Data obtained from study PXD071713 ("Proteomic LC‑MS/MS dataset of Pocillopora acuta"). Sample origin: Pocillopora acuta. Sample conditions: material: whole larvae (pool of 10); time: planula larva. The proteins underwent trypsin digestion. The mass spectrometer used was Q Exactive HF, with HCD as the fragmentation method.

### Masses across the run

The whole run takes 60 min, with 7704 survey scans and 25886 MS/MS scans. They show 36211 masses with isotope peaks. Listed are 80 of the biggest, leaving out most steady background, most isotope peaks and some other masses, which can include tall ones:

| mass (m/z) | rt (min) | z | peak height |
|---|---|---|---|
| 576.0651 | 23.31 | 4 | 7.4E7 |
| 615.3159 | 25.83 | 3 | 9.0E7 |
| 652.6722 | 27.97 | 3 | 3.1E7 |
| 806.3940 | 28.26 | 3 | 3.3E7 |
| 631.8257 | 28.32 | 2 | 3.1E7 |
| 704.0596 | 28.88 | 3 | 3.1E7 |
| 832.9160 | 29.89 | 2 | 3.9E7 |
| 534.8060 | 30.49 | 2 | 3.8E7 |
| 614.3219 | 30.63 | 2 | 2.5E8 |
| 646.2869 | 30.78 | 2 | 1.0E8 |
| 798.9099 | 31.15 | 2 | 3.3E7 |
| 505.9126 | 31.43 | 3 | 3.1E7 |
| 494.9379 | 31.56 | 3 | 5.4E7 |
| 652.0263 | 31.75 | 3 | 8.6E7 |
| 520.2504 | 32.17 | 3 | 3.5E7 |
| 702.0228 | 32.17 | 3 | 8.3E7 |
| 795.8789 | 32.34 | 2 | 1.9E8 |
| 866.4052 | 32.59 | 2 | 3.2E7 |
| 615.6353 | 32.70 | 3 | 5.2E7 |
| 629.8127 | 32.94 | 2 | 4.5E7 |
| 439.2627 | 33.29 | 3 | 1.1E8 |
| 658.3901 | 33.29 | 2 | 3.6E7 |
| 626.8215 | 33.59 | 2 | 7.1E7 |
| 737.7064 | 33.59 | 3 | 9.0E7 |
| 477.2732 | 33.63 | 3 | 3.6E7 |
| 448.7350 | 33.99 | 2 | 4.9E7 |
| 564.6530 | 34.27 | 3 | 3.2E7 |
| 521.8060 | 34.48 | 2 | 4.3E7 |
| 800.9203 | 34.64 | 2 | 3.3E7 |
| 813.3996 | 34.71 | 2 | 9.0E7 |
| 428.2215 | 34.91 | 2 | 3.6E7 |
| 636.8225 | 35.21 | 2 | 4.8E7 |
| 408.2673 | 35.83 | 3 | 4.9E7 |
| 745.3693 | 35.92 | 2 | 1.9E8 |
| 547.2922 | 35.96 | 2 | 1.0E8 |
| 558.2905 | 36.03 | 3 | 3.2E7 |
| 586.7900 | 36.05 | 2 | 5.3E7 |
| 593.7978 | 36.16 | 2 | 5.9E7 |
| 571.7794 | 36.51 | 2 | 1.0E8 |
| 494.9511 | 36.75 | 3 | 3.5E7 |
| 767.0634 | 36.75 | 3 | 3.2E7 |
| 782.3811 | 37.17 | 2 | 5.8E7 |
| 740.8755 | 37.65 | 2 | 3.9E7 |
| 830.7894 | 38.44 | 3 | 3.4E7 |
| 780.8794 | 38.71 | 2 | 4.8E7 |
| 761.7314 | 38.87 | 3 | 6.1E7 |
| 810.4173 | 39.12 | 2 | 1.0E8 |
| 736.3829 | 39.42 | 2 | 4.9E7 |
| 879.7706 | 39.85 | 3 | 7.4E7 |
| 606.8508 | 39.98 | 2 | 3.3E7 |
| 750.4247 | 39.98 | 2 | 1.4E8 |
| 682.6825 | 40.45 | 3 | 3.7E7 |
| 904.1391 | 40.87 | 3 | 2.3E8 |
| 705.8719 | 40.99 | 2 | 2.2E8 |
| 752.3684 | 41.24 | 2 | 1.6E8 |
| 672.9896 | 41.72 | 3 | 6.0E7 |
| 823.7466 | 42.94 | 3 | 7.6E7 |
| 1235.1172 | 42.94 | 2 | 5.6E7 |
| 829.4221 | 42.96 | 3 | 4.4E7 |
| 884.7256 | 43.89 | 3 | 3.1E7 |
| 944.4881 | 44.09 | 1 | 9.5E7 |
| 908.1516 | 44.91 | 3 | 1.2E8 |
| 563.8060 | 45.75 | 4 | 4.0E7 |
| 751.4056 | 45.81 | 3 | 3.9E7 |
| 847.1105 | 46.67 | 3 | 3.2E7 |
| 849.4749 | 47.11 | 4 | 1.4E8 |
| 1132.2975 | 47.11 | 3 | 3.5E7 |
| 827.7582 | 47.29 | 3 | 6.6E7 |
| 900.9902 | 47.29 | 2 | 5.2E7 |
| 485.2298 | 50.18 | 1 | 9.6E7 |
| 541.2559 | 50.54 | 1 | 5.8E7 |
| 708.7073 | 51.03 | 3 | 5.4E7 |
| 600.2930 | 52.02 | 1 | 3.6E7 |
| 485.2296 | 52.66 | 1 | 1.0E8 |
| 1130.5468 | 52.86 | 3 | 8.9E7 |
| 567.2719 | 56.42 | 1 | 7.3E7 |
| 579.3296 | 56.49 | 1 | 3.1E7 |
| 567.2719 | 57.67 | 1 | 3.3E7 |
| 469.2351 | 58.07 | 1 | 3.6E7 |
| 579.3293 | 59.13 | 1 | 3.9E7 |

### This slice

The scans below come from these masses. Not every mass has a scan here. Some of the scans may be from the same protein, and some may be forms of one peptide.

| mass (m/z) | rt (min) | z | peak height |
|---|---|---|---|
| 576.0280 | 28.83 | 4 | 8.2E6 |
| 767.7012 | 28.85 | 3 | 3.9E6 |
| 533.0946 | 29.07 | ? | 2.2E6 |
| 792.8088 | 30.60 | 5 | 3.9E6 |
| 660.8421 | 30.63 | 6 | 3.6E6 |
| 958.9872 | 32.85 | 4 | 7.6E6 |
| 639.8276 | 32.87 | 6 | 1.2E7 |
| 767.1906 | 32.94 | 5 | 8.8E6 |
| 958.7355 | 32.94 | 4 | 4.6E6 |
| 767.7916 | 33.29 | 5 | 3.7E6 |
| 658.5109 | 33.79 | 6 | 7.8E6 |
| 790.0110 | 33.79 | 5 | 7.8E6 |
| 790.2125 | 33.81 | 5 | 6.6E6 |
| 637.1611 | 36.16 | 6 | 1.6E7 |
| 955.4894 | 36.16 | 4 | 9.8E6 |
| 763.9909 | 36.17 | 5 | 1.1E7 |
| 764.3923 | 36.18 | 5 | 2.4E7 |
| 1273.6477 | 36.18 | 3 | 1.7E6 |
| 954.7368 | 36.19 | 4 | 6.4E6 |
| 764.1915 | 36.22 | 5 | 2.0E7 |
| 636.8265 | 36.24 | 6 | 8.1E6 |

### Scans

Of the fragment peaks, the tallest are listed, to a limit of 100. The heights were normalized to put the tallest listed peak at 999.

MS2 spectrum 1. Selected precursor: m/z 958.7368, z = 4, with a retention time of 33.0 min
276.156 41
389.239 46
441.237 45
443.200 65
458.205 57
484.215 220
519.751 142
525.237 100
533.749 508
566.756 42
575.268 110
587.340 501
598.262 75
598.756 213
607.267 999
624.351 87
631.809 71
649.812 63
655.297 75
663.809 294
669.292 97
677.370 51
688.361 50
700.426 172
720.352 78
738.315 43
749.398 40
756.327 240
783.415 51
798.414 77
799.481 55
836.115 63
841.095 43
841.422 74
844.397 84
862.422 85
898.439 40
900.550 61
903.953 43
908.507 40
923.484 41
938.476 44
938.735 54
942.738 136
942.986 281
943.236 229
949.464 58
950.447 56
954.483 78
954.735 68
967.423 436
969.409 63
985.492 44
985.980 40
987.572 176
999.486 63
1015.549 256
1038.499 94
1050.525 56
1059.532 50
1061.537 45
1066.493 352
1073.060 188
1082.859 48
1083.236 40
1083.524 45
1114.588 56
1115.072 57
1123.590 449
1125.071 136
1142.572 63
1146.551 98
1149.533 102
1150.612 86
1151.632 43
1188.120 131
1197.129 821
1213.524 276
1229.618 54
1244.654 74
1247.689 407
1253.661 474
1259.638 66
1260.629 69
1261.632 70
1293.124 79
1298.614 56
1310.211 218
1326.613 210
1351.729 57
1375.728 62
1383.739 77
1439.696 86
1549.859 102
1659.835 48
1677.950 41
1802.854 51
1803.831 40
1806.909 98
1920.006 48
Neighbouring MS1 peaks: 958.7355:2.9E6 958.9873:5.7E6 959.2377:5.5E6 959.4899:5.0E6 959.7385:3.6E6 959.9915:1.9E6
Ranked matches:
* NGDRPESPNVM[Oxidation]IIFTDGGTHKSSKPYSTVLPTLEK - firm, 99%
Annotation: 276.156 = y2 | 389.239 = y3 | 441.237 = PTLE internal | 443.200 = b4 | 458.205 = PNVM[Oxidation] internal | 484.215 = b9²⁺ | 525.237 = b10-NH3²⁺ | 533.749 = b10²⁺ | 587.340 = y5 | 598.262 = b11-H2O²⁺ | 598.756 = b11-NH3²⁺ | 607.267 = b11²⁺ | 624.351 = y11²⁺ | 655.297 = b12-NH3²⁺ | 663.809 = b12²⁺ | 669.292 = b6 | 677.370 = y19³⁺ | 700.426 = y6 | 720.352 = b13²⁺ | 738.315 = b7-H2O | 749.398 = y21³⁺ | 756.327 = b7 | 798.414 = y22³⁺ | 836.115 = y23³⁺ | 862.422 = b24³⁺ | 900.550 = y8 | 942.738 = parent-CH4SO⁴⁺ | 942.986 = parent-CH4SO⁴⁺ M+1 | 943.236 = parent-CH4SO⁴⁺ M+2 | 954.483 = parent-NH3⁴⁺ | 954.735 = parent-NH3⁴⁺ M+1 | 967.423 = b9 | 987.572 = y9 | 1015.549 = y19²⁺ | 1038.499 = a10 | 1066.493 = b10 | 1073.060 = y20²⁺ | 1114.588 = y21-H2O²⁺ | 1115.072 = y21-NH3²⁺ | 1123.590 = y21²⁺ | 1149.533 = b11-CH4SO | 1188.120 = y22-H2O²⁺ | 1197.129 = y22²⁺ | 1213.524 = b11 | 1244.654 = y23-H2O²⁺ | 1247.689 = y11 | 1253.661 = y23²⁺ | 1293.124 = b24²⁺ | 1298.614 = a12 | 1310.211 = y24²⁺ | 1326.613 = b12 | 1351.729 = y25-CH4SO²⁺ | 1383.739 = y25²⁺ | 1439.696 = b13 | 1549.859 = y14 | 1677.950 = y15 | 1802.854 = b16

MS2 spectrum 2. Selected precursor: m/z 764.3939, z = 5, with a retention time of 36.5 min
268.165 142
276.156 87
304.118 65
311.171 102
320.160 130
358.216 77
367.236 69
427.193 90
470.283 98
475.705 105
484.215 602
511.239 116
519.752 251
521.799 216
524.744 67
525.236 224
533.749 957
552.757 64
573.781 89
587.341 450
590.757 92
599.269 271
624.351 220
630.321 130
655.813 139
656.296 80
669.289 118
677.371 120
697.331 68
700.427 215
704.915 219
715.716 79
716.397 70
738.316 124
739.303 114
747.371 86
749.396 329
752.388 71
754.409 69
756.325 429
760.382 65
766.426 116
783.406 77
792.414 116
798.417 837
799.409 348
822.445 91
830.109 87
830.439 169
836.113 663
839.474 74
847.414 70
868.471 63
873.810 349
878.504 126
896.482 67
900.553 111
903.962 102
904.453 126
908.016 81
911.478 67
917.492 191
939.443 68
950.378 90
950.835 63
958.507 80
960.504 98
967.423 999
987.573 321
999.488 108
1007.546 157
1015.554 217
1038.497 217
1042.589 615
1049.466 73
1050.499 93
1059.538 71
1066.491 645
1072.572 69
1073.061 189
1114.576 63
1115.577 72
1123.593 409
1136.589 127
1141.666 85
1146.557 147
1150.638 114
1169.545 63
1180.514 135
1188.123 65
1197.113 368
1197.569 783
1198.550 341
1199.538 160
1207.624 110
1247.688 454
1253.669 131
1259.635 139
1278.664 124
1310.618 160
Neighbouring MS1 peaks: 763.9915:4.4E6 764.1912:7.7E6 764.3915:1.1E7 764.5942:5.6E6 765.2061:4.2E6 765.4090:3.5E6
Ranked matches:
* NGDRPESPNVMIIFTDGGTHKSSKPYSTVLPTLEK at M+2 - firm, 99%
Annotation: 276.156 = y2 | 311.171 = PNV internal | 358.216 = MII internal | 427.193 = b8²⁺ | 475.705 = b9-NH3²⁺ | 484.215 = b9²⁺ | 524.744 = b10-H2O²⁺ | 525.236 = b10-NH3²⁺ | 533.749 = b10²⁺ | 587.341 = y5 | 590.757 = b11-NH3²⁺ | 599.269 = b11²⁺ | 624.351 = y11²⁺ | 655.813 = b12²⁺ | 669.289 = b6 | 677.371 = y19³⁺ | 700.427 = y6 | 715.716 = y20³⁺ | 738.316 = b7-H2O | 739.303 = b7-NH3 | 749.396 = y21³⁺ | 756.325 = b7 | 760.382 = parent-H2O⁵⁺ | 766.426 = y14-H2O²⁺ | 798.417 = y22³⁺ | 836.113 = y23³⁺ | 839.474 = y15²⁺ | 873.810 = y24³⁺ | 900.553 = y8 | 908.016 = y16²⁺ | 917.492 = y25³⁺ | 967.423 = b9 | 987.573 = y9 | 1015.554 = y19²⁺ | 1038.497 = a10 | 1049.466 = b10-NH3 | 1066.491 = b10 | 1073.061 = y20²⁺ | 1114.576 = y21-H2O²⁺ | 1123.593 = y21²⁺ | 1150.638 = y10 | 1180.514 = b11-NH3 | 1188.123 = y22-H2O²⁺ | 1197.113 = y22²⁺ | 1247.688 = y11 | 1253.669 = y23²⁺ | 1310.618 = b12

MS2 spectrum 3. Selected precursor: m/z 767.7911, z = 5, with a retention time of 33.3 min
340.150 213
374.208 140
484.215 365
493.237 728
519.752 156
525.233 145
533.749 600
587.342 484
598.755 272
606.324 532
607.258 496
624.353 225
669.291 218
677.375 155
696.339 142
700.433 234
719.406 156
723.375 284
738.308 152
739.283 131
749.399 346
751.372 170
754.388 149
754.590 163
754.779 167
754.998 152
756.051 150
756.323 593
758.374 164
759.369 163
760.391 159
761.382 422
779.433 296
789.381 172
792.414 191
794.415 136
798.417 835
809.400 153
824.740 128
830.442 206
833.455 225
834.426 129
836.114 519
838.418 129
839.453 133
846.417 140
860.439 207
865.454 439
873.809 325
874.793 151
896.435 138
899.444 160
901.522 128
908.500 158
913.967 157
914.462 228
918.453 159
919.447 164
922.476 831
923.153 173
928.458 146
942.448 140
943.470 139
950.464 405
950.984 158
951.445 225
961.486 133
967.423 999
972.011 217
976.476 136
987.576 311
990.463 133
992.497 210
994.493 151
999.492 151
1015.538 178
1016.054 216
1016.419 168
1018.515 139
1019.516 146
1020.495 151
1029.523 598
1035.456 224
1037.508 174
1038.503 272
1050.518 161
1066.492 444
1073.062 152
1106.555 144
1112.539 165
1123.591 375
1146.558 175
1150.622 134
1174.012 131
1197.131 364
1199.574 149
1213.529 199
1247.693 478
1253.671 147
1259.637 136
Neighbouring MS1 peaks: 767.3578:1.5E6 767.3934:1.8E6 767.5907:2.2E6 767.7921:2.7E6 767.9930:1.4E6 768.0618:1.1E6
Ranked matches:
* NGDRPESPNVM[Oxidation]IIFTDGGTHKSSKPYSTVLPTLEK at M+3 - good, 90%
Annotation: 484.215 = b9²⁺ | 525.233 = b10-NH3²⁺ | 533.749 = b10²⁺ | 587.342 = y5 | 598.755 = b11-NH3²⁺ | 607.258 = b11²⁺ | 624.353 = y11²⁺ | 669.291 = b6 | 677.375 = y19³⁺ | 700.433 = y6 | 738.308 = b7-H2O | 749.399 = y21³⁺ | 754.388 = parent-CH4SO⁵⁺ | 754.590 = parent-CH4SO⁵⁺ M+1 | 756.323 = b7 | 798.417 = y22³⁺ | 836.114 = y23³⁺ | 873.809 = y24³⁺ | 967.423 = b9 | 987.576 = y9 | 1015.538 = y19²⁺ | 1038.503 = a10 | 1066.492 = b10 | 1073.062 = y20²⁺ | 1123.591 = y21²⁺ | 1150.622 = y10 | 1197.131 = y22²⁺ | 1213.529 = b11 | 1247.693 = y11 | 1253.671 = y23²⁺

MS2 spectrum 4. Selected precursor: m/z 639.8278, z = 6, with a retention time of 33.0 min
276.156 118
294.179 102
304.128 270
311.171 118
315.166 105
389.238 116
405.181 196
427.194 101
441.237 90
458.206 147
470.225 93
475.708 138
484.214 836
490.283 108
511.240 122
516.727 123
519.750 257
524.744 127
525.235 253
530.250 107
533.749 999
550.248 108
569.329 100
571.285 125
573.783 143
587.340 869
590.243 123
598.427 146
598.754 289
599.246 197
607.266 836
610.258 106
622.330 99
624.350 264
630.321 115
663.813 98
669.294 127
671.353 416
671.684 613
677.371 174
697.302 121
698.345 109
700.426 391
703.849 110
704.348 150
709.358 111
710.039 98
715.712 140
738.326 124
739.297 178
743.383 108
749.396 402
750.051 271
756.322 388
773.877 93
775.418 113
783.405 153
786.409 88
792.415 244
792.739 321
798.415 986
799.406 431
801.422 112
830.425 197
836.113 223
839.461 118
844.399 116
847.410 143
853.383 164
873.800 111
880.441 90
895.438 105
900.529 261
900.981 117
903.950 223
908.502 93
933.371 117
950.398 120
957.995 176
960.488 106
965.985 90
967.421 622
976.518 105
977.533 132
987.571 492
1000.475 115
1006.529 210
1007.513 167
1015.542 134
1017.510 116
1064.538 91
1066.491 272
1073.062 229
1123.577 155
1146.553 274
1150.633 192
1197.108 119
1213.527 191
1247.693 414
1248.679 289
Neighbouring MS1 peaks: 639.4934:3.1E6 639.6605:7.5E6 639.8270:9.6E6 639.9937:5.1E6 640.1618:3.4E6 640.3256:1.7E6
Ranked matches:
* NGDRPESPNVM[Oxidation]IIFTDGGTHKSSKPYSTVLPTLEK at M+2 - firm, 99%
Annotation: 276.156 = y2 | 294.179 = y5²⁺ | 311.171 = PNV internal | 389.238 = y3 | 427.194 = b8²⁺ | 441.237 = PTLE internal | 458.206 = PNVM[Oxidation] internal | 475.708 = b9-NH3²⁺ | 484.214 = b9²⁺ | 490.283 = y4 | 524.744 = b10-H2O²⁺ | 525.235 = b10-NH3²⁺ | 533.749 = b10²⁺ | 569.329 = y5-H2O | 587.340 = y5 | 598.754 = b11-NH3²⁺ | 607.266 = b11²⁺ | 624.350 = y11²⁺ | 663.813 = b12²⁺ | 669.294 = b6 | 677.371 = y19³⁺ | 700.426 = y6 | 715.712 = y20³⁺ | 738.326 = b7-H2O | 739.297 = b7-NH3 | 749.396 = y21³⁺ | 756.322 = b7 | 775.418 = y14²⁺ | 798.415 = y22³⁺ | 836.113 = y23³⁺ | 839.461 = y15²⁺ | 844.399 = b15²⁺ | 853.383 = b8 | 873.800 = y24³⁺ | 900.529 = y8 | 950.398 = b9-NH3 | 967.421 = b9 | 987.571 = y9 | 1000.475 = b19-H2O²⁺ | 1006.529 = y19-H2O²⁺ | 1015.542 = y19²⁺ | 1064.538 = y20-NH3²⁺ | 1066.491 = b10 | 1073.062 = y20²⁺ | 1123.577 = y21²⁺ | 1150.633 = y10 | 1197.108 = y22²⁺ | 1213.527 = b11 | 1247.693 = y11

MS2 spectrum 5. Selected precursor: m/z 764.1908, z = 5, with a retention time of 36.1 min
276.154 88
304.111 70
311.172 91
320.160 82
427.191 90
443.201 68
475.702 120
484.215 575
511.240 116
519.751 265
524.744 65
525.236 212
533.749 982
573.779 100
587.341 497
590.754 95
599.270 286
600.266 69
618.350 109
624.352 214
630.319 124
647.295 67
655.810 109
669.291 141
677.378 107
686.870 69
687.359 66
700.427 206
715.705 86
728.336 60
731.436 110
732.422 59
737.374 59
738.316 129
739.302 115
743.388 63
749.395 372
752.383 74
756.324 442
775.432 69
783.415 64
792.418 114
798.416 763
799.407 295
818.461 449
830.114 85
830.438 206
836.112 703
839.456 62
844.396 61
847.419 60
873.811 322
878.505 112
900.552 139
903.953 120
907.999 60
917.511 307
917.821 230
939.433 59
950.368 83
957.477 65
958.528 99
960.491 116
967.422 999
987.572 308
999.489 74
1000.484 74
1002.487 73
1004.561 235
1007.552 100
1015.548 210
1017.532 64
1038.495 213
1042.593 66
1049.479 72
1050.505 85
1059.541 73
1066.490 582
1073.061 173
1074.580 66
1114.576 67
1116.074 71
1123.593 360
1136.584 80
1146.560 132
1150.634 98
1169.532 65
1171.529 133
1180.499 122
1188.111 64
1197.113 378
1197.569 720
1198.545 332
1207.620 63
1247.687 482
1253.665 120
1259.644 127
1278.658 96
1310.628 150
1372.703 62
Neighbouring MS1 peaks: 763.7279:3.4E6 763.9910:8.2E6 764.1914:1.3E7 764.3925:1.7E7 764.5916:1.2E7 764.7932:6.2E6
Ranked matches:
* NGDRPESPNVMIIFTDGGTHKSSKPYSTVLPTLEK at M+1 - firm, 99%
Annotation: 276.154 = y2 | 311.172 = PNV internal | 427.191 = b8²⁺ | 443.201 = b4 | 475.702 = b9-NH3²⁺ | 484.215 = b9²⁺ | 524.744 = b10-H2O²⁺ | 525.236 = b10-NH3²⁺ | 533.749 = b10²⁺ | 587.341 = y5 | 590.754 = b11-NH3²⁺ | 599.270 = b11²⁺ | 624.352 = y11²⁺ | 647.295 = b12-NH3²⁺ | 655.810 = b12²⁺ | 669.291 = b6 | 677.378 = y19³⁺ | 700.427 = y6 | 715.705 = y20³⁺ | 728.336 = a7 | 738.316 = b7-H2O | 739.302 = b7-NH3 | 749.395 = y21³⁺ | 756.324 = b7 | 775.432 = y14²⁺ | 798.416 = y22³⁺ | 836.112 = y23³⁺ | 873.811 = y24³⁺ | 900.552 = y8 | 907.999 = y16²⁺ | 939.433 = a9 | 958.528 = y17²⁺ | 967.422 = b9 | 987.572 = y9 | 1015.548 = y19²⁺ | 1038.495 = a10 | 1049.479 = b10-NH3 | 1066.490 = b10 | 1073.061 = y20²⁺ | 1114.576 = y21-H2O²⁺ | 1123.593 = y21²⁺ | 1150.634 = y10 | 1180.499 = b11-NH3 | 1188.111 = y22-H2O²⁺ | 1197.113 = y22²⁺ | 1247.687 = y11 | 1253.665 = y23²⁺ | 1310.628 = b12

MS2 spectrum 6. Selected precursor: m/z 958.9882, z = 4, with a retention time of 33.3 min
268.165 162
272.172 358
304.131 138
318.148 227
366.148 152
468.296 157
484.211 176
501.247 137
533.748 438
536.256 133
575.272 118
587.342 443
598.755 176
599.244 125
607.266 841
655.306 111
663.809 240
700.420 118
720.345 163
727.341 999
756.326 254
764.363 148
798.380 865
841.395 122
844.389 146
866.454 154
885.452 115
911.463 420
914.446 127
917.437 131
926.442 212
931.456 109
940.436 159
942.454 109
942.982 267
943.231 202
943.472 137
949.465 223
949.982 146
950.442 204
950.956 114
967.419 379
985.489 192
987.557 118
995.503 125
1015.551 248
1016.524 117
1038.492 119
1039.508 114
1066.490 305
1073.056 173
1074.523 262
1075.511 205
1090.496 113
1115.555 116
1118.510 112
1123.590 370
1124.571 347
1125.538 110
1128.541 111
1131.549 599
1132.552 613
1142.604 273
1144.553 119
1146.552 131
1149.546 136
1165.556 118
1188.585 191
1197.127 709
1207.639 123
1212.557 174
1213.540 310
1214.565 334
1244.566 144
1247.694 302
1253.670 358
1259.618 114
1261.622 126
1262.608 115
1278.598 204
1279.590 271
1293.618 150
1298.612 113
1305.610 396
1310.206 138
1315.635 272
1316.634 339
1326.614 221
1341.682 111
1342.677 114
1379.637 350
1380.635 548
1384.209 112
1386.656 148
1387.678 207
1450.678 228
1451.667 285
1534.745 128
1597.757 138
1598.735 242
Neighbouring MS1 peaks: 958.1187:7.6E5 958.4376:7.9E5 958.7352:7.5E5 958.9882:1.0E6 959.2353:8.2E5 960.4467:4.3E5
Ranked matches:
* NGDRPESPNVM[Oxidation]IIFTDGGTHKSSKPYSTVLPTLEK at M+1 - good, 90%
Annotation: 484.211 = b9²⁺ | 533.748 = b10²⁺ | 587.342 = y5 | 598.755 = b11-NH3²⁺ | 607.266 = b11²⁺ | 655.306 = b12-NH3²⁺ | 663.809 = b12²⁺ | 700.420 = y6 | 720.345 = b13²⁺ | 756.326 = b7 | 950.442 = b18-NH3²⁺ | 967.419 = b9 | 987.557 = y9 | 1015.551 = y19²⁺ | 1038.492 = a10 | 1066.490 = b10 | 1073.056 = y20²⁺ | 1123.590 = y21²⁺ | 1188.585 = y22-NH3²⁺ | 1197.127 = y22²⁺ | 1213.540 = b11 | 1247.694 = y11 | 1253.670 = y23²⁺ | 1262.608 = b12-CH4SO | 1298.612 = a12 | 1310.206 = y24²⁺ | 1326.614 = b12

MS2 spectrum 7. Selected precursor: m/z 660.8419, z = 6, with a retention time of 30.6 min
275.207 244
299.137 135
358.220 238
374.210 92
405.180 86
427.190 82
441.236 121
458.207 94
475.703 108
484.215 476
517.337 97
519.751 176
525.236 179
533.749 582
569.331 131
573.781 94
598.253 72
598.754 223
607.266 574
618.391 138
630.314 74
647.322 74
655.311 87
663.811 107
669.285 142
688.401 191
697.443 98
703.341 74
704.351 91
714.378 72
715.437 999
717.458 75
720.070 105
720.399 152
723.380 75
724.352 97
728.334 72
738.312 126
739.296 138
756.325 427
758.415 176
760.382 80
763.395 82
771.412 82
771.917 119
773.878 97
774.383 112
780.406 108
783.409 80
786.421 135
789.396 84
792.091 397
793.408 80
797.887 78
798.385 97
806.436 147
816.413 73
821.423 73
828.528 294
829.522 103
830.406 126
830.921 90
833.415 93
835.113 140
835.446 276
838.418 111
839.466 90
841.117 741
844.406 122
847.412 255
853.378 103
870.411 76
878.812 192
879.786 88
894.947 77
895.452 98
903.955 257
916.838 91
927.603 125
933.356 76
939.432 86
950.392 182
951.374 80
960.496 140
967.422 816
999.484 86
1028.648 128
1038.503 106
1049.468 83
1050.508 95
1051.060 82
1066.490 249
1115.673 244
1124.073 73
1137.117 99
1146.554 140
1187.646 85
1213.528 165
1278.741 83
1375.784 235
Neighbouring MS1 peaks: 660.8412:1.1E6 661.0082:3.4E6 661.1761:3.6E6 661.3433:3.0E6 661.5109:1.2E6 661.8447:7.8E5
Against scan 1, the neutral mass is about 128.09 Da heavier. Shared peaks include scan 1's b7, b9, b9²⁺, b10, b10²⁺, b11, b11²⁺ and b12²⁺. Shifted by that mass: scan 1's y3 to 517.337 (y4 here), y5 to 715.437 (y6 here), y6 to 828.528 (y7 here), y8 to 1028.648 (y9 here), y9 to 1115.673 (y10 here).
Ranked matches:
* NGDRPESPNVM[Oxidation]IIFTDGGTHKSSKPYSTVLPTLEKK - firm, 99%
Annotation: 275.207 = y2 | 299.137 = SPN internal | 358.220 = y6²⁺ | 374.210 = M[Oxidation]II internal | 427.190 = b8²⁺ | 441.236 = PTLE internal | 458.207 = PNVM[Oxidation] internal | 475.703 = b9-NH3²⁺ | 484.215 = b9²⁺ | 517.337 = y4 | 525.236 = b10-NH3²⁺ | 533.749 = b10²⁺ | 569.331 = PTLEK internal | 598.253 = b11-H2O²⁺ | 598.754 = b11-NH3²⁺ | 607.266 = b11²⁺ | 618.391 = y5 | 663.811 = b12²⁺ | 669.285 = b6 | 688.401 = y12²⁺ | 715.437 = y6 | 720.070 = y20³⁺ | 720.399 = y20³⁺ M+1 | 728.334 = a7 | 738.312 = b7-H2O | 739.296 = b7-NH3 | 756.325 = b7 | 758.415 = y21³⁺ | 792.091 = y22³⁺ | 828.528 = y7 | 839.466 = y15²⁺ | 841.117 = y23³⁺ | 844.406 = b15²⁺ | 853.378 = b8 | 878.812 = y24³⁺ | 927.603 = y8 | 939.432 = a9 | 950.392 = b9-NH3 | 967.422 = b9 | 1028.648 = y9 | 1038.503 = a10 | 1049.468 = b10-NH3 | 1066.490 = b10 | 1115.673 = y10 | 1137.117 = y21²⁺ | 1187.646 = y22²⁺ | 1213.528 = b11 | 1278.741 = y11 | 1375.784 = y12

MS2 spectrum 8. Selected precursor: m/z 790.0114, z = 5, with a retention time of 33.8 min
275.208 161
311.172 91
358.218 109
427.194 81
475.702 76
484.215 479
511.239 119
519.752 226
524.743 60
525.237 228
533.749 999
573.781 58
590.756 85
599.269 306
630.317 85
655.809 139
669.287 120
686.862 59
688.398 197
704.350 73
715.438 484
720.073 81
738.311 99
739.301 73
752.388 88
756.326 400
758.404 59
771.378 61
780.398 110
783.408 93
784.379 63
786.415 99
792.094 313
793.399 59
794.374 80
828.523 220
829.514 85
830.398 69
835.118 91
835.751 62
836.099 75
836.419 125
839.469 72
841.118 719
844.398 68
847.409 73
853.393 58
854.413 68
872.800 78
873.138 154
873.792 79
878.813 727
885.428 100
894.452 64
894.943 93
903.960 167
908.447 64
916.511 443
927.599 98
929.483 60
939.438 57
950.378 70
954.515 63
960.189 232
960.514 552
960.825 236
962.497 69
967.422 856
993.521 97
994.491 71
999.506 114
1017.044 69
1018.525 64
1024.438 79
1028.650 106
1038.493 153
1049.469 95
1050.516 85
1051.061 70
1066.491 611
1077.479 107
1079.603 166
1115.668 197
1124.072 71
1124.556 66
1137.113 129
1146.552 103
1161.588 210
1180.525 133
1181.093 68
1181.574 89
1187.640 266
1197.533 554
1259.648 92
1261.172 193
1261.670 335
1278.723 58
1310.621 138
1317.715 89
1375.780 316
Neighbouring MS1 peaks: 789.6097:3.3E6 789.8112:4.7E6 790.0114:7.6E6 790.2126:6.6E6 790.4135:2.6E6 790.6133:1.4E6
Ranked matches:
* NGDRPESPNVMIIFTDGGTHKSSKPYSTVLPTLEKK at M+2 - firm, 99%
Annotation: 275.208 = y2 | 311.172 = PNV internal | 358.218 = y6²⁺ | 427.194 = b8²⁺ | 475.702 = b9-NH3²⁺ | 484.215 = b9²⁺ | 524.743 = b10-H2O²⁺ | 525.237 = b10-NH3²⁺ | 533.749 = b10²⁺ | 590.756 = b11-NH3²⁺ | 599.269 = b11²⁺ | 655.809 = b12²⁺ | 669.287 = b6 | 688.398 = y12²⁺ | 715.438 = y6 | 720.073 = y20³⁺ | 738.311 = b7-H2O | 739.301 = b7-NH3 | 756.326 = b7 | 758.404 = y21³⁺ | 792.094 = y22³⁺ | 828.523 = y7 | 836.419 = b15²⁺ | 839.469 = y15²⁺ | 841.118 = y23³⁺ | 853.393 = b8 | 878.813 = y24³⁺ | 885.428 = b16-NH3²⁺ | 916.511 = y25³⁺ | 927.599 = y8 | 960.189 = y26³⁺ | 967.422 = b9 | 1028.650 = y9 | 1038.493 = a10 | 1049.469 = b10-NH3 | 1066.491 = b10 | 1079.603 = y20²⁺ | 1115.668 = y10 | 1137.113 = y21²⁺ | 1180.525 = b11-NH3 | 1187.640 = y22²⁺ | 1197.533 = b11 | 1261.172 = y23²⁺ | 1261.670 = y23²⁺ M+1 | 1278.723 = y11 | 1310.621 = b12 | 1317.715 = y24²⁺ | 1375.780 = y12

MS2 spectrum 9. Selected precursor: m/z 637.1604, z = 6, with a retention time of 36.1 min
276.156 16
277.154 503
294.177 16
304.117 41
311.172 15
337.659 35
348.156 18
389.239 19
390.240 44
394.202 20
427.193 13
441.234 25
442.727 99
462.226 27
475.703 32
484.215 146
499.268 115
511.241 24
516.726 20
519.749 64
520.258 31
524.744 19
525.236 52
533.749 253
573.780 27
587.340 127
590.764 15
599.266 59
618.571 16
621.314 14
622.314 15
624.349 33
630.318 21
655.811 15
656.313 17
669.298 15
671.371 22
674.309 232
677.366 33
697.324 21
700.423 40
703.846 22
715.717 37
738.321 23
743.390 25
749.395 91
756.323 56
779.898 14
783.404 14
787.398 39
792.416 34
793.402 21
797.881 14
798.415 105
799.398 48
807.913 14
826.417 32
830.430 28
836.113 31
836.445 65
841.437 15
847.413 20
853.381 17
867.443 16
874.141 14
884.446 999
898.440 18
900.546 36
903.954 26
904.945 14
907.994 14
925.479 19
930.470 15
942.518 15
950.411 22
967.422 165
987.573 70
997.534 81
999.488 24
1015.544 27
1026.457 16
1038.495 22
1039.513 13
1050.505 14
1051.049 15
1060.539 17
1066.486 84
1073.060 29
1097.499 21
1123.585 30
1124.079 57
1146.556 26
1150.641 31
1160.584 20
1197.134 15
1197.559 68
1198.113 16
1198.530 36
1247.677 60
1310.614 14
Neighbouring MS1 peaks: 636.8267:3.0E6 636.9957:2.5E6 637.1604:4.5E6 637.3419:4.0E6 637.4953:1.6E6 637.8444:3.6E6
Ranked matches:
* NGDRPESPNVMIIFTDGGTHKSSKPYSTVLPTLEK at M+2 - firm, 99%
Annotation: 276.156 = y2 | 294.177 = y5²⁺ | 311.172 = PNV internal | 348.156 = PYS internal | 389.239 = y3 | 427.193 = b8²⁺ | 441.234 = PTLE internal | 475.703 = b9-NH3²⁺ | 484.215 = b9²⁺ | 524.744 = b10-H2O²⁺ | 525.236 = b10-NH3²⁺ | 533.749 = b10²⁺ | 587.340 = y5 | 590.764 = b11-NH3²⁺ | 599.266 = b11²⁺ | 624.349 = y11²⁺ | 655.811 = b12²⁺ | 656.313 = b12²⁺ M+1 | 669.298 = b6 | 677.366 = y19³⁺ | 700.423 = y6 | 703.846 = b13-NH3²⁺ | 715.717 = y20³⁺ | 738.321 = b7-H2O | 749.395 = y21³⁺ | 756.323 = b7 | 798.415 = y22³⁺ | 836.113 = y23³⁺ | 836.445 = y23³⁺ M+1 | 853.381 = b8 | 900.546 = y8 | 907.994 = y16²⁺ | 950.411 = b9-NH3 | 967.422 = b9 | 987.573 = y9 | 1015.544 = y19²⁺ | 1038.495 = a10 | 1039.513 = b29³⁺ | 1066.486 = b10 | 1073.060 = y20²⁺ | 1123.585 = y21²⁺ | 1124.079 = y21²⁺ M+1 | 1150.641 = y10 | 1197.134 = y22²⁺ | 1247.677 = y11 | 1310.614 = b12

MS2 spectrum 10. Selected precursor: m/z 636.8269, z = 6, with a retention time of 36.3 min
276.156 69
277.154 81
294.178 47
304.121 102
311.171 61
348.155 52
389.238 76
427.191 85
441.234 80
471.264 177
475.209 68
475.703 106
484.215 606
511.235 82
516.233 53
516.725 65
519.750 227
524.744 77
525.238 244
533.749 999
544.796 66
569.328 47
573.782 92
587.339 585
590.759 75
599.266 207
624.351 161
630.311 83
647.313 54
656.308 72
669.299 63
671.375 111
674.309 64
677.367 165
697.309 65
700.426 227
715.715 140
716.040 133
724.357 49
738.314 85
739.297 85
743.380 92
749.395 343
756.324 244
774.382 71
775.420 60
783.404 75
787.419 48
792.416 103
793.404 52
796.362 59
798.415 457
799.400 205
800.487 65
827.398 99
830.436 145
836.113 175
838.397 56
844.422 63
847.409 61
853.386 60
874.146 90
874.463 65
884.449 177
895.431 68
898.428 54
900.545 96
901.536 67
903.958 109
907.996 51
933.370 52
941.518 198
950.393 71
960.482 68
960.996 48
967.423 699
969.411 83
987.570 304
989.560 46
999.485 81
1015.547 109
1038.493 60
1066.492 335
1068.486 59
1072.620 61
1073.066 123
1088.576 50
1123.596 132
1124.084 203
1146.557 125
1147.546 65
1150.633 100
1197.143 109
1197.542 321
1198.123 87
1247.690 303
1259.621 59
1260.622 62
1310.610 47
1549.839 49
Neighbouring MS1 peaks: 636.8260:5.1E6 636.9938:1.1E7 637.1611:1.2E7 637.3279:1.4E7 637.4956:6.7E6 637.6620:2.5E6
Relative to scan 1, this peptide measures about 16.00 Da lighter. Recurring here: scan 1's y19²⁺, y19³⁺, y20²⁺, y21²⁺, y21³⁺, y22²⁺, y22³⁺ and y23³⁺. Moved by the same mass, divided by the ion's charge: scan 1's b11 to 1197.542, b11²⁺ to 599.266, b12 to 1310.610.
Ranked matches:
* NGDRPESPNVMIIFTDGGTHKSSKPYSTVLPTLEK - firm, 99%
Annotation: 276.156 = y2 | 294.178 = y5²⁺ | 311.171 = PNV internal | 348.155 = PYS internal | 389.238 = y3 | 427.191 = b8²⁺ | 441.234 = PTLE internal | 475.209 = b9-H2O²⁺ | 475.703 = b9-NH3²⁺ | 484.215 = b9²⁺ | 524.744 = b10-H2O²⁺ | 525.238 = b10-NH3²⁺ | 533.749 = b10²⁺ | 569.328 = y5-H2O | 587.339 = y5 | 590.759 = b11-NH3²⁺ | 599.266 = b11²⁺ | 624.351 = y11²⁺ | 669.299 = b6 | 677.367 = y19³⁺ | 700.426 = y6 | 715.715 = y20³⁺ | 738.314 = b7-H2O | 739.297 = b7-NH3 | 749.395 = y21³⁺ | 756.324 = b7 | 775.420 = y14²⁺ | 798.415 = y22³⁺ | 827.398 = b15-H2O²⁺ | 836.113 = y23³⁺ | 853.386 = b8 | 900.545 = y8 | 907.996 = y16²⁺ | 950.393 = b9-NH3 | 967.423 = b9 | 987.570 = y9 | 1015.547 = y19²⁺ | 1038.493 = a10 | 1066.492 = b10 | 1073.066 = y20²⁺ | 1123.596 = y21²⁺ | 1150.633 = y10 | 1197.143 = y22²⁺ | 1197.542 = b11 | 1247.690 = y11 | 1310.610 = b12 | 1549.839 = y14

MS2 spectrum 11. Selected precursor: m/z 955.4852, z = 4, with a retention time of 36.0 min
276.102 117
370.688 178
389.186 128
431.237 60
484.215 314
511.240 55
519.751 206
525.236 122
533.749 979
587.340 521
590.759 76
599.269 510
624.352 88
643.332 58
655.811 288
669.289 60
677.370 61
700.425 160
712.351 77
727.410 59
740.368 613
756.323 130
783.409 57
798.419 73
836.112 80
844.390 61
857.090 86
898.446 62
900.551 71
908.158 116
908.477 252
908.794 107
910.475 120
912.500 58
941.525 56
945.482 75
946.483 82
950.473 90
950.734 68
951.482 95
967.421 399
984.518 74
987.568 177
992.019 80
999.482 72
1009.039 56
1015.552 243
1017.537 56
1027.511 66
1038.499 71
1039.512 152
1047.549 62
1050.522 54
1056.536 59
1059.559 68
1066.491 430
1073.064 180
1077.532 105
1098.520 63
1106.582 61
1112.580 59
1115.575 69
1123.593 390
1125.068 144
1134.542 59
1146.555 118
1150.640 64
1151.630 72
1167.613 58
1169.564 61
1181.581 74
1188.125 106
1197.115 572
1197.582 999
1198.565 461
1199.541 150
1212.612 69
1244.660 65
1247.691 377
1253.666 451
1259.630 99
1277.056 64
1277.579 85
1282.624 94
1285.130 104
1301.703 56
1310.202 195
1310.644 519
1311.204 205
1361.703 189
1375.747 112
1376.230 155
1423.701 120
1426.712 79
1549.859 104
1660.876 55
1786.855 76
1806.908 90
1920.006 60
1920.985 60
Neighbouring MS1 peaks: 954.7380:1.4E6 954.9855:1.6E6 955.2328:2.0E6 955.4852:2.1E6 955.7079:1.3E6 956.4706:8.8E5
Ranked matches:
* NGDRPESPNVMIIFTDGGTHKSSKPYSTVLPTLEK at M+3 - firm, 99%
Annotation: 484.215 = b9²⁺ | 525.236 = b10-NH3²⁺ | 533.749 = b10²⁺ | 587.340 = y5 | 590.759 = b11-NH3²⁺ | 599.269 = b11²⁺ | 624.352 = y11²⁺ | 655.811 = b12²⁺ | 669.289 = b6 | 677.370 = y19³⁺ | 700.425 = y6 | 712.351 = b13²⁺ | 756.323 = b7 | 798.419 = y22³⁺ | 836.112 = y23³⁺ | 857.090 = b24³⁺ | 900.551 = y8 | 950.473 = parent-NH3⁴⁺ | 967.421 = b9 | 987.568 = y9 | 1015.552 = y19²⁺ | 1038.499 = a10 | 1039.512 = b29³⁺ | 1066.491 = b10 | 1073.064 = y20²⁺ | 1123.593 = y21²⁺ | 1150.640 = y10 | 1188.125 = y22-H2O²⁺ | 1197.115 = y22²⁺ | 1244.660 = y23-H2O²⁺ | 1247.691 = y11 | 1253.666 = y23²⁺ | 1285.130 = b24²⁺ | 1301.703 = y24-NH3²⁺ | 1310.202 = y24²⁺ | 1375.747 = y25²⁺ | 1423.701 = b13 | 1549.859 = y14 | 1786.855 = b16

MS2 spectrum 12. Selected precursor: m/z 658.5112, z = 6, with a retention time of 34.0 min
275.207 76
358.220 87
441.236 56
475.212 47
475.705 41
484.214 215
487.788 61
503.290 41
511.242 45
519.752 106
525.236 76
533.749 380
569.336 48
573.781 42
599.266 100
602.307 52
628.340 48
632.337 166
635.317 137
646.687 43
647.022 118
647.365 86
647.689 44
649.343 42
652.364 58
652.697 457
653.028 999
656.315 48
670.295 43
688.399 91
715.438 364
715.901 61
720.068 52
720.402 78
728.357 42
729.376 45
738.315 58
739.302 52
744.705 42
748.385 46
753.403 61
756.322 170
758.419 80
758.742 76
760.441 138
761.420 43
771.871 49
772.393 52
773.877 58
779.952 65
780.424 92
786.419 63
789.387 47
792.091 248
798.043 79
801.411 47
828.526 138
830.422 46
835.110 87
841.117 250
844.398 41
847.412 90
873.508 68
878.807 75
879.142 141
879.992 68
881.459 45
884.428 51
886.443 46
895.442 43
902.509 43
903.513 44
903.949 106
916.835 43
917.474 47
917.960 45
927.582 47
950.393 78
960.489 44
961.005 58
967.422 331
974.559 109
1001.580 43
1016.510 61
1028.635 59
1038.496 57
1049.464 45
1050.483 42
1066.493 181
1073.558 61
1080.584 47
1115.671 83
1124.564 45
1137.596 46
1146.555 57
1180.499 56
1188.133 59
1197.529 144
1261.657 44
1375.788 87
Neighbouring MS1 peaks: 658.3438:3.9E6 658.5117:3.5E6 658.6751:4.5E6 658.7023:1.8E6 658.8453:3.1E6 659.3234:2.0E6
Ranked matches:
* NGDRPESPNVMIIFTDGGTHKSSKPYSTVLPTLEKK at M+2 - good, 90%
Annotation: 275.207 = y2 | 358.220 = y6²⁺ | 441.236 = PTLE internal | 475.212 = b9-H2O²⁺ | 475.705 = b9-NH3²⁺ | 484.214 = b9²⁺ | 525.236 = b10-NH3²⁺ | 533.749 = b10²⁺ | 599.266 = b11²⁺ | 688.399 = y12²⁺ | 715.438 = y6 | 720.068 = y20³⁺ | 720.402 = y20³⁺ M+1 | 738.315 = b7-H2O | 739.302 = b7-NH3 | 756.322 = b7 | 758.419 = y21³⁺ | 792.091 = y22³⁺ | 828.526 = y7 | 841.117 = y23³⁺ | 878.807 = y24³⁺ | 879.142 = y24³⁺ M+1 | 903.513 = y16²⁺ | 927.582 = y8 | 950.393 = b9-NH3 | 967.422 = b9 | 1028.635 = y9 | 1038.496 = a10 | 1049.464 = b10-NH3 | 1066.493 = b10 | 1115.671 = y10 | 1180.499 = b11-NH3 | 1197.529 = b11 | 1375.788 = y12

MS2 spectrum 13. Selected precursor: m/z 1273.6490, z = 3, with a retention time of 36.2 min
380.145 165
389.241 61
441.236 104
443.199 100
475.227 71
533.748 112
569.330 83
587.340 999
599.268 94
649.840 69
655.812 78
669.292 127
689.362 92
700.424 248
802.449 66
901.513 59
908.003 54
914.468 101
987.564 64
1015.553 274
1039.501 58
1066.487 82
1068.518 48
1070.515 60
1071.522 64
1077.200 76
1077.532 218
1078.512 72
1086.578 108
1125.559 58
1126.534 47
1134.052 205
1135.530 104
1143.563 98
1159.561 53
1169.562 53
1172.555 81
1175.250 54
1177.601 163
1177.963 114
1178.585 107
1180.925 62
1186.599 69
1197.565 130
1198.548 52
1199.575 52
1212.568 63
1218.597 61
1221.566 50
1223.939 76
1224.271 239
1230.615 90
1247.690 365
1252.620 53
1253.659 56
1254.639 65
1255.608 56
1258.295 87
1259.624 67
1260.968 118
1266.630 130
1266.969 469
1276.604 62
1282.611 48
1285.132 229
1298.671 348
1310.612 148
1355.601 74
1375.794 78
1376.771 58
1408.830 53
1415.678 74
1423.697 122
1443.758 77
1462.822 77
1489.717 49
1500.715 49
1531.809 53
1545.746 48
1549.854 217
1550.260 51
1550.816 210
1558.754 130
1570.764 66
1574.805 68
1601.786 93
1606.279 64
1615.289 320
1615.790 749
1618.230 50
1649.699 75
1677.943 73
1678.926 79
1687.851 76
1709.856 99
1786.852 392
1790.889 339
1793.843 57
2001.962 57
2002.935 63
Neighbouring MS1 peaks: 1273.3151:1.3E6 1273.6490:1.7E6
Ranked matches:
* NGDRPESPNVMIIFTDGGTHKSSKPYSTVLPTLEK at M+3 - firm, 99%
Annotation: 389.241 = y3 | 441.236 = PTLE internal | 443.199 = b4 | 533.748 = b10²⁺ | 569.330 = y5-H2O | 587.340 = y5 | 599.268 = b11²⁺ | 655.812 = b12²⁺ | 669.292 = b6 | 700.424 = y6 | 908.003 = y16²⁺ | 987.564 = y9 | 1015.553 = y19²⁺ | 1066.487 = b10 | 1134.052 = b21²⁺ | 1212.568 = b23-NH3²⁺ | 1247.690 = y11 | 1253.659 = y23²⁺ | 1266.630 = parent-H2O³⁺ | 1266.969 = parent-NH3³⁺ | 1276.604 = b24-NH3²⁺ | 1285.132 = b24²⁺ | 1310.612 = b12 | 1375.794 = y12 | 1423.697 = b13 | 1462.822 = y13 | 1500.715 = b28-NH3²⁺ | 1531.809 = y14-H2O | 1549.854 = y14 | 1550.260 = b29-NH3²⁺ | 1558.754 = b29²⁺ | 1570.764 = b14 | 1606.279 = b30-H2O²⁺ | 1615.289 = b30²⁺ | 1615.790 = b30²⁺ M+1 | 1677.943 = y15 | 1786.852 = b16 | 2001.962 = b19

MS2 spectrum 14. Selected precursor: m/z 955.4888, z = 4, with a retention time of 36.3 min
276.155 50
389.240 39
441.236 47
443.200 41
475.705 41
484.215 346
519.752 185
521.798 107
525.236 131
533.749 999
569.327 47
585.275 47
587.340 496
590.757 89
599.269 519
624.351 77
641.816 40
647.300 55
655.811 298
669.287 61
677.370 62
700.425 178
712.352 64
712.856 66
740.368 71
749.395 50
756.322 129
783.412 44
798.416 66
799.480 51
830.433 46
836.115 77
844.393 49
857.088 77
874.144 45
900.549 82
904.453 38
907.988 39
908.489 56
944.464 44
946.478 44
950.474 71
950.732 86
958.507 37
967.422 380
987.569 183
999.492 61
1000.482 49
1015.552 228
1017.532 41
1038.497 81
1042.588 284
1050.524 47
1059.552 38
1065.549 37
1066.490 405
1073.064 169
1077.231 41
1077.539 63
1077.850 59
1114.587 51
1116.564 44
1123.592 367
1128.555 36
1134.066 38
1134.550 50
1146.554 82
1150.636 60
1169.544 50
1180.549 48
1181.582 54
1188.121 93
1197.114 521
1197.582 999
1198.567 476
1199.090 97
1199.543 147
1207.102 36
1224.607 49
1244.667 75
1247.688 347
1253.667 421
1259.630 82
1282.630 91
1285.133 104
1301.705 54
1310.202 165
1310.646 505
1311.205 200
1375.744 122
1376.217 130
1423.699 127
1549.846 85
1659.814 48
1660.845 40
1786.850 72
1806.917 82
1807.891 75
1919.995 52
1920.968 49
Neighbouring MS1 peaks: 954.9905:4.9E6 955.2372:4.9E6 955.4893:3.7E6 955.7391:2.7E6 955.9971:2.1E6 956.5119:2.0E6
Ranked matches:
* NGDRPESPNVMIIFTDGGTHKSSKPYSTVLPTLEK at M+3 - firm, 99%
Annotation: 276.155 = y2 | 389.240 = y3 | 441.236 = PTLE internal | 443.200 = b4 | 475.705 = b9-NH3²⁺ | 484.215 = b9²⁺ | 525.236 = b10-NH3²⁺ | 533.749 = b10²⁺ | 569.327 = y5-H2O | 587.340 = y5 | 590.757 = b11-NH3²⁺ | 599.269 = b11²⁺ | 624.351 = y11²⁺ | 647.300 = b12-NH3²⁺ | 655.811 = b12²⁺ | 669.287 = b6 | 677.370 = y19³⁺ | 700.425 = y6 | 712.352 = b13²⁺ | 712.856 = b13²⁺ M+1 | 749.395 = y21³⁺ | 756.322 = b7 | 798.416 = y22³⁺ | 836.115 = y23³⁺ | 857.088 = b24³⁺ | 900.549 = y8 | 950.474 = parent-NH3⁴⁺ | 950.732 = parent-NH3⁴⁺ M+1 | 967.422 = b9 | 987.569 = y9 | 1015.552 = y19²⁺ | 1038.497 = a10 | 1066.490 = b10 | 1073.064 = y20²⁺ | 1114.587 = y21-H2O²⁺ | 1123.592 = y21²⁺ | 1150.636 = y10 | 1188.121 = y22-H2O²⁺ | 1197.114 = y22²⁺ | 1244.667 = y23-H2O²⁺ | 1247.688 = y11 | 1253.667 = y23²⁺ | 1285.133 = b24²⁺ | 1301.705 = y24-NH3²⁺ | 1310.202 = y24²⁺ | 1423.699 = b13 | 1549.846 = y14 | 1786.850 = b16

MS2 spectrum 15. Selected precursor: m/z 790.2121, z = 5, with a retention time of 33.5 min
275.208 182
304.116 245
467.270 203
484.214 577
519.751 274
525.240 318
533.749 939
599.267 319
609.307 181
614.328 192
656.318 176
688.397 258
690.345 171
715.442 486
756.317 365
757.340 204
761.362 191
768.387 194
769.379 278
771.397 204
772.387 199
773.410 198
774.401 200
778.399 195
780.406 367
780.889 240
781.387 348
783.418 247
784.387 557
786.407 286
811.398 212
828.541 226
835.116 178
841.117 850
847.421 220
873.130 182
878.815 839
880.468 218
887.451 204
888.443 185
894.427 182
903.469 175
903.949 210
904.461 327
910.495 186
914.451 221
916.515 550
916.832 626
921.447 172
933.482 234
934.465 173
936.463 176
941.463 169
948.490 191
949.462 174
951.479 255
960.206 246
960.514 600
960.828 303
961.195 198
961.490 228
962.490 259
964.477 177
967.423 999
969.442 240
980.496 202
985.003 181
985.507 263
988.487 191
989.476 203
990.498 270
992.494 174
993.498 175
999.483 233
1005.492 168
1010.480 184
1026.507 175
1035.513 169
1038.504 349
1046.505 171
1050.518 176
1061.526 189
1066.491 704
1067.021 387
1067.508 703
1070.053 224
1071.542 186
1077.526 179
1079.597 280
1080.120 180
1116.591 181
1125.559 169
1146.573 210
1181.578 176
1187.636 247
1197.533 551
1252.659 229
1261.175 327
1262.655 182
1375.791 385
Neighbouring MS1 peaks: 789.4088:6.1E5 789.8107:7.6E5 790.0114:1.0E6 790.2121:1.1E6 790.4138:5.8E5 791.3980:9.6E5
Ranked matches:
* NGDRPESPNVMIIFTDGGTHKSSKPYSTVLPTLEKK at M+3 - good, 90%
Annotation: 275.208 = y2 | 484.214 = b9²⁺ | 525.240 = b10-NH3²⁺ | 533.749 = b10²⁺ | 599.267 = b11²⁺ | 688.397 = y12²⁺ | 715.442 = y6 | 841.117 = y23³⁺ | 878.815 = y24³⁺ | 916.515 = y25³⁺ | 967.423 = b9 | 1038.504 = a10 | 1066.491 = b10 | 1079.597 = y20²⁺ | 1187.636 = y22²⁺ | 1197.533 = b11 | 1252.659 = y23-NH3²⁺ | 1261.175 = y23²⁺ | 1375.791 = y12

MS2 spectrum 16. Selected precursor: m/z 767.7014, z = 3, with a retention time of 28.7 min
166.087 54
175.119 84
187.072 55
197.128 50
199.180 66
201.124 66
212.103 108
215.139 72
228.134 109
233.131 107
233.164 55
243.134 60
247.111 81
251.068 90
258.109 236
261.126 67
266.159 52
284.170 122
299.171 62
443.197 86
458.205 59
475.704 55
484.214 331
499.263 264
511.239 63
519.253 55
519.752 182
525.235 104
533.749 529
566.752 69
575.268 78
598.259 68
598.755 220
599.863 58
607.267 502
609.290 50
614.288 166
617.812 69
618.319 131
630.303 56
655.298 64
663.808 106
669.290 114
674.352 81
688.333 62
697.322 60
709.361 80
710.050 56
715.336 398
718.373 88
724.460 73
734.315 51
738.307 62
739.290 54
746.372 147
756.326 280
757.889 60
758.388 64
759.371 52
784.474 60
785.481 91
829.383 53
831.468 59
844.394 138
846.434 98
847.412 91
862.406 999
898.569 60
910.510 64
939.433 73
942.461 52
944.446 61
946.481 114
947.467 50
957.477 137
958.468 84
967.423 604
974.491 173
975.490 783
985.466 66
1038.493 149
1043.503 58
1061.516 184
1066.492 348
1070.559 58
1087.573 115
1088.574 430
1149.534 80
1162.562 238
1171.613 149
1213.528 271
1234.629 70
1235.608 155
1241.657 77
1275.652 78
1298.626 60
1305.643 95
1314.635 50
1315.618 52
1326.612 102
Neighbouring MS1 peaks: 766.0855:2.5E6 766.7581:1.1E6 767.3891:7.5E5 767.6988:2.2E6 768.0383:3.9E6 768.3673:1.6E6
Compared with scan 1, this peptide measures about 1530.84 Da lighter. Recurring here: scan 1's b9, b9²⁺, b10, b10²⁺, b11, b11²⁺, b12 and b12²⁺.
Ranked matches:
* NGDRPESPNVM[Oxidation]IIFTDGGTHK - firm, 99%
Annotation: 212.103 = PN internal | 233.131 = M[Oxidation]I-CO internal | 247.111 = VM[Oxidation] internal | 261.126 = M[Oxidation]I internal | 266.159 = y2-H2O | 284.170 = y2 | 443.197 = b4 | 458.205 = PNVM[Oxidation] internal | 475.704 = b9-NH3²⁺ | 484.214 = b9²⁺ | 499.263 = y5 | 525.235 = b10-NH3²⁺ | 533.749 = b10²⁺ | 598.259 = b11-H2O²⁺ | 598.755 = b11-NH3²⁺ | 607.267 = b11²⁺ | 614.288 = y6 | 655.298 = b12-NH3²⁺ | 663.808 = b12²⁺ | 669.290 = b6 | 697.322 = y7-H2O | 715.336 = y7 | 746.372 = parent-CH4SO³⁺ | 756.326 = b7 | 862.406 = y8 | 939.433 = a9 | 957.477 = y9-H2O | 958.468 = y9-NH3 | 967.423 = b9 | 975.490 = y9 | 1038.493 = a10 | 1066.492 = b10 | 1070.559 = y10-H2O | 1088.574 = y10 | 1149.534 = b11-CH4SO | 1171.613 = y11-CH4SO | 1213.528 = b11 | 1235.608 = y11 | 1326.612 = b12

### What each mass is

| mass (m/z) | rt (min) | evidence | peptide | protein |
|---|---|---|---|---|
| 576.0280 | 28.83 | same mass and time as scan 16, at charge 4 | NGDRPESPNVM[Oxidation]IIFTDGGTHK | VWFA domain-containing protein (A0AAU9WQ06) |
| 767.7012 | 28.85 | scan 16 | NGDRPESPNVM[Oxidation]IIFTDGGTHK | VWFA domain-containing protein (A0AAU9WQ06) |
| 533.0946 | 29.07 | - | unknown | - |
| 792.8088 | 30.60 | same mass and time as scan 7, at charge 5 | NGDRPESPNVM[Oxidation]IIFTDGGTHKSSKPYSTVLPTLEKK | VWFA domain-containing protein (A0AAU9WQ06) |
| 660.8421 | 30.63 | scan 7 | NGDRPESPNVM[Oxidation]IIFTDGGTHKSSKPYSTVLPTLEKK | VWFA domain-containing protein (A0AAU9WQ06) |
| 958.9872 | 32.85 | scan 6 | NGDRPESPNVM[Oxidation]IIFTDGGTHKSSKPYSTVLPTLEK at M+1 | VWFA domain-containing protein (A0AAU9WQ06) |
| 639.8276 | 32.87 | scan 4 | NGDRPESPNVM[Oxidation]IIFTDGGTHKSSKPYSTVLPTLEK at M+2 | VWFA domain-containing protein (A0AAU9WQ06) |
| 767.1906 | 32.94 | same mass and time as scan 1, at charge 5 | NGDRPESPNVM[Oxidation]IIFTDGGTHKSSKPYSTVLPTLEK | VWFA domain-containing protein (A0AAU9WQ06) |
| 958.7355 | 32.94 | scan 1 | NGDRPESPNVM[Oxidation]IIFTDGGTHKSSKPYSTVLPTLEK | VWFA domain-containing protein (A0AAU9WQ06) |
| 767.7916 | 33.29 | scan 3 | NGDRPESPNVM[Oxidation]IIFTDGGTHKSSKPYSTVLPTLEK at M+3 | VWFA domain-containing protein (A0AAU9WQ06) |
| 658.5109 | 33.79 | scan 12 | NGDRPESPNVMIIFTDGGTHKSSKPYSTVLPTLEKK at M+2 | VWFA domain-containing protein (A0AAU9WQ06) |
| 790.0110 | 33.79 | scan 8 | NGDRPESPNVMIIFTDGGTHKSSKPYSTVLPTLEKK at M+2 | VWFA domain-containing protein (A0AAU9WQ06) |
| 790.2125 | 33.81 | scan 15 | NGDRPESPNVMIIFTDGGTHKSSKPYSTVLPTLEKK at M+3 | VWFA domain-containing protein (A0AAU9WQ06) |
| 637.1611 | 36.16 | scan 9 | NGDRPESPNVMIIFTDGGTHKSSKPYSTVLPTLEK at M+2 | VWFA domain-containing protein (A0AAU9WQ06) |
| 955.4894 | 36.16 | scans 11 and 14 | NGDRPESPNVMIIFTDGGTHKSSKPYSTVLPTLEK at M+3 | VWFA domain-containing protein (A0AAU9WQ06) |
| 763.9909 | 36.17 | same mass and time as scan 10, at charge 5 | NGDRPESPNVMIIFTDGGTHKSSKPYSTVLPTLEK | VWFA domain-containing protein (A0AAU9WQ06) |
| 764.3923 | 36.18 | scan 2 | NGDRPESPNVMIIFTDGGTHKSSKPYSTVLPTLEK at M+2 | VWFA domain-containing protein (A0AAU9WQ06) |
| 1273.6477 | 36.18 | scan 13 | NGDRPESPNVMIIFTDGGTHKSSKPYSTVLPTLEK at M+3 | VWFA domain-containing protein (A0AAU9WQ06) |
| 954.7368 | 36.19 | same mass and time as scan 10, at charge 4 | NGDRPESPNVMIIFTDGGTHKSSKPYSTVLPTLEK | VWFA domain-containing protein (A0AAU9WQ06) |
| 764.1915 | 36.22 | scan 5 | NGDRPESPNVMIIFTDGGTHKSSKPYSTVLPTLEK at M+1 | VWFA domain-containing protein (A0AAU9WQ06) |
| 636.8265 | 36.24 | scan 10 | NGDRPESPNVMIIFTDGGTHKSSKPYSTVLPTLEK | VWFA domain-containing protein (A0AAU9WQ06) |

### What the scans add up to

- Scans 1, 2, 3, 4, 5, 6, 7, 8, 9, 10, 11, 12, 13, 14, 15 and 16: 3 peptides of VWFA domain-containing protein (PMEA_00009234, A0AAU9WQ06, Pocillopora meandrina). These scans cover residues 122-157 of its 1151 residues.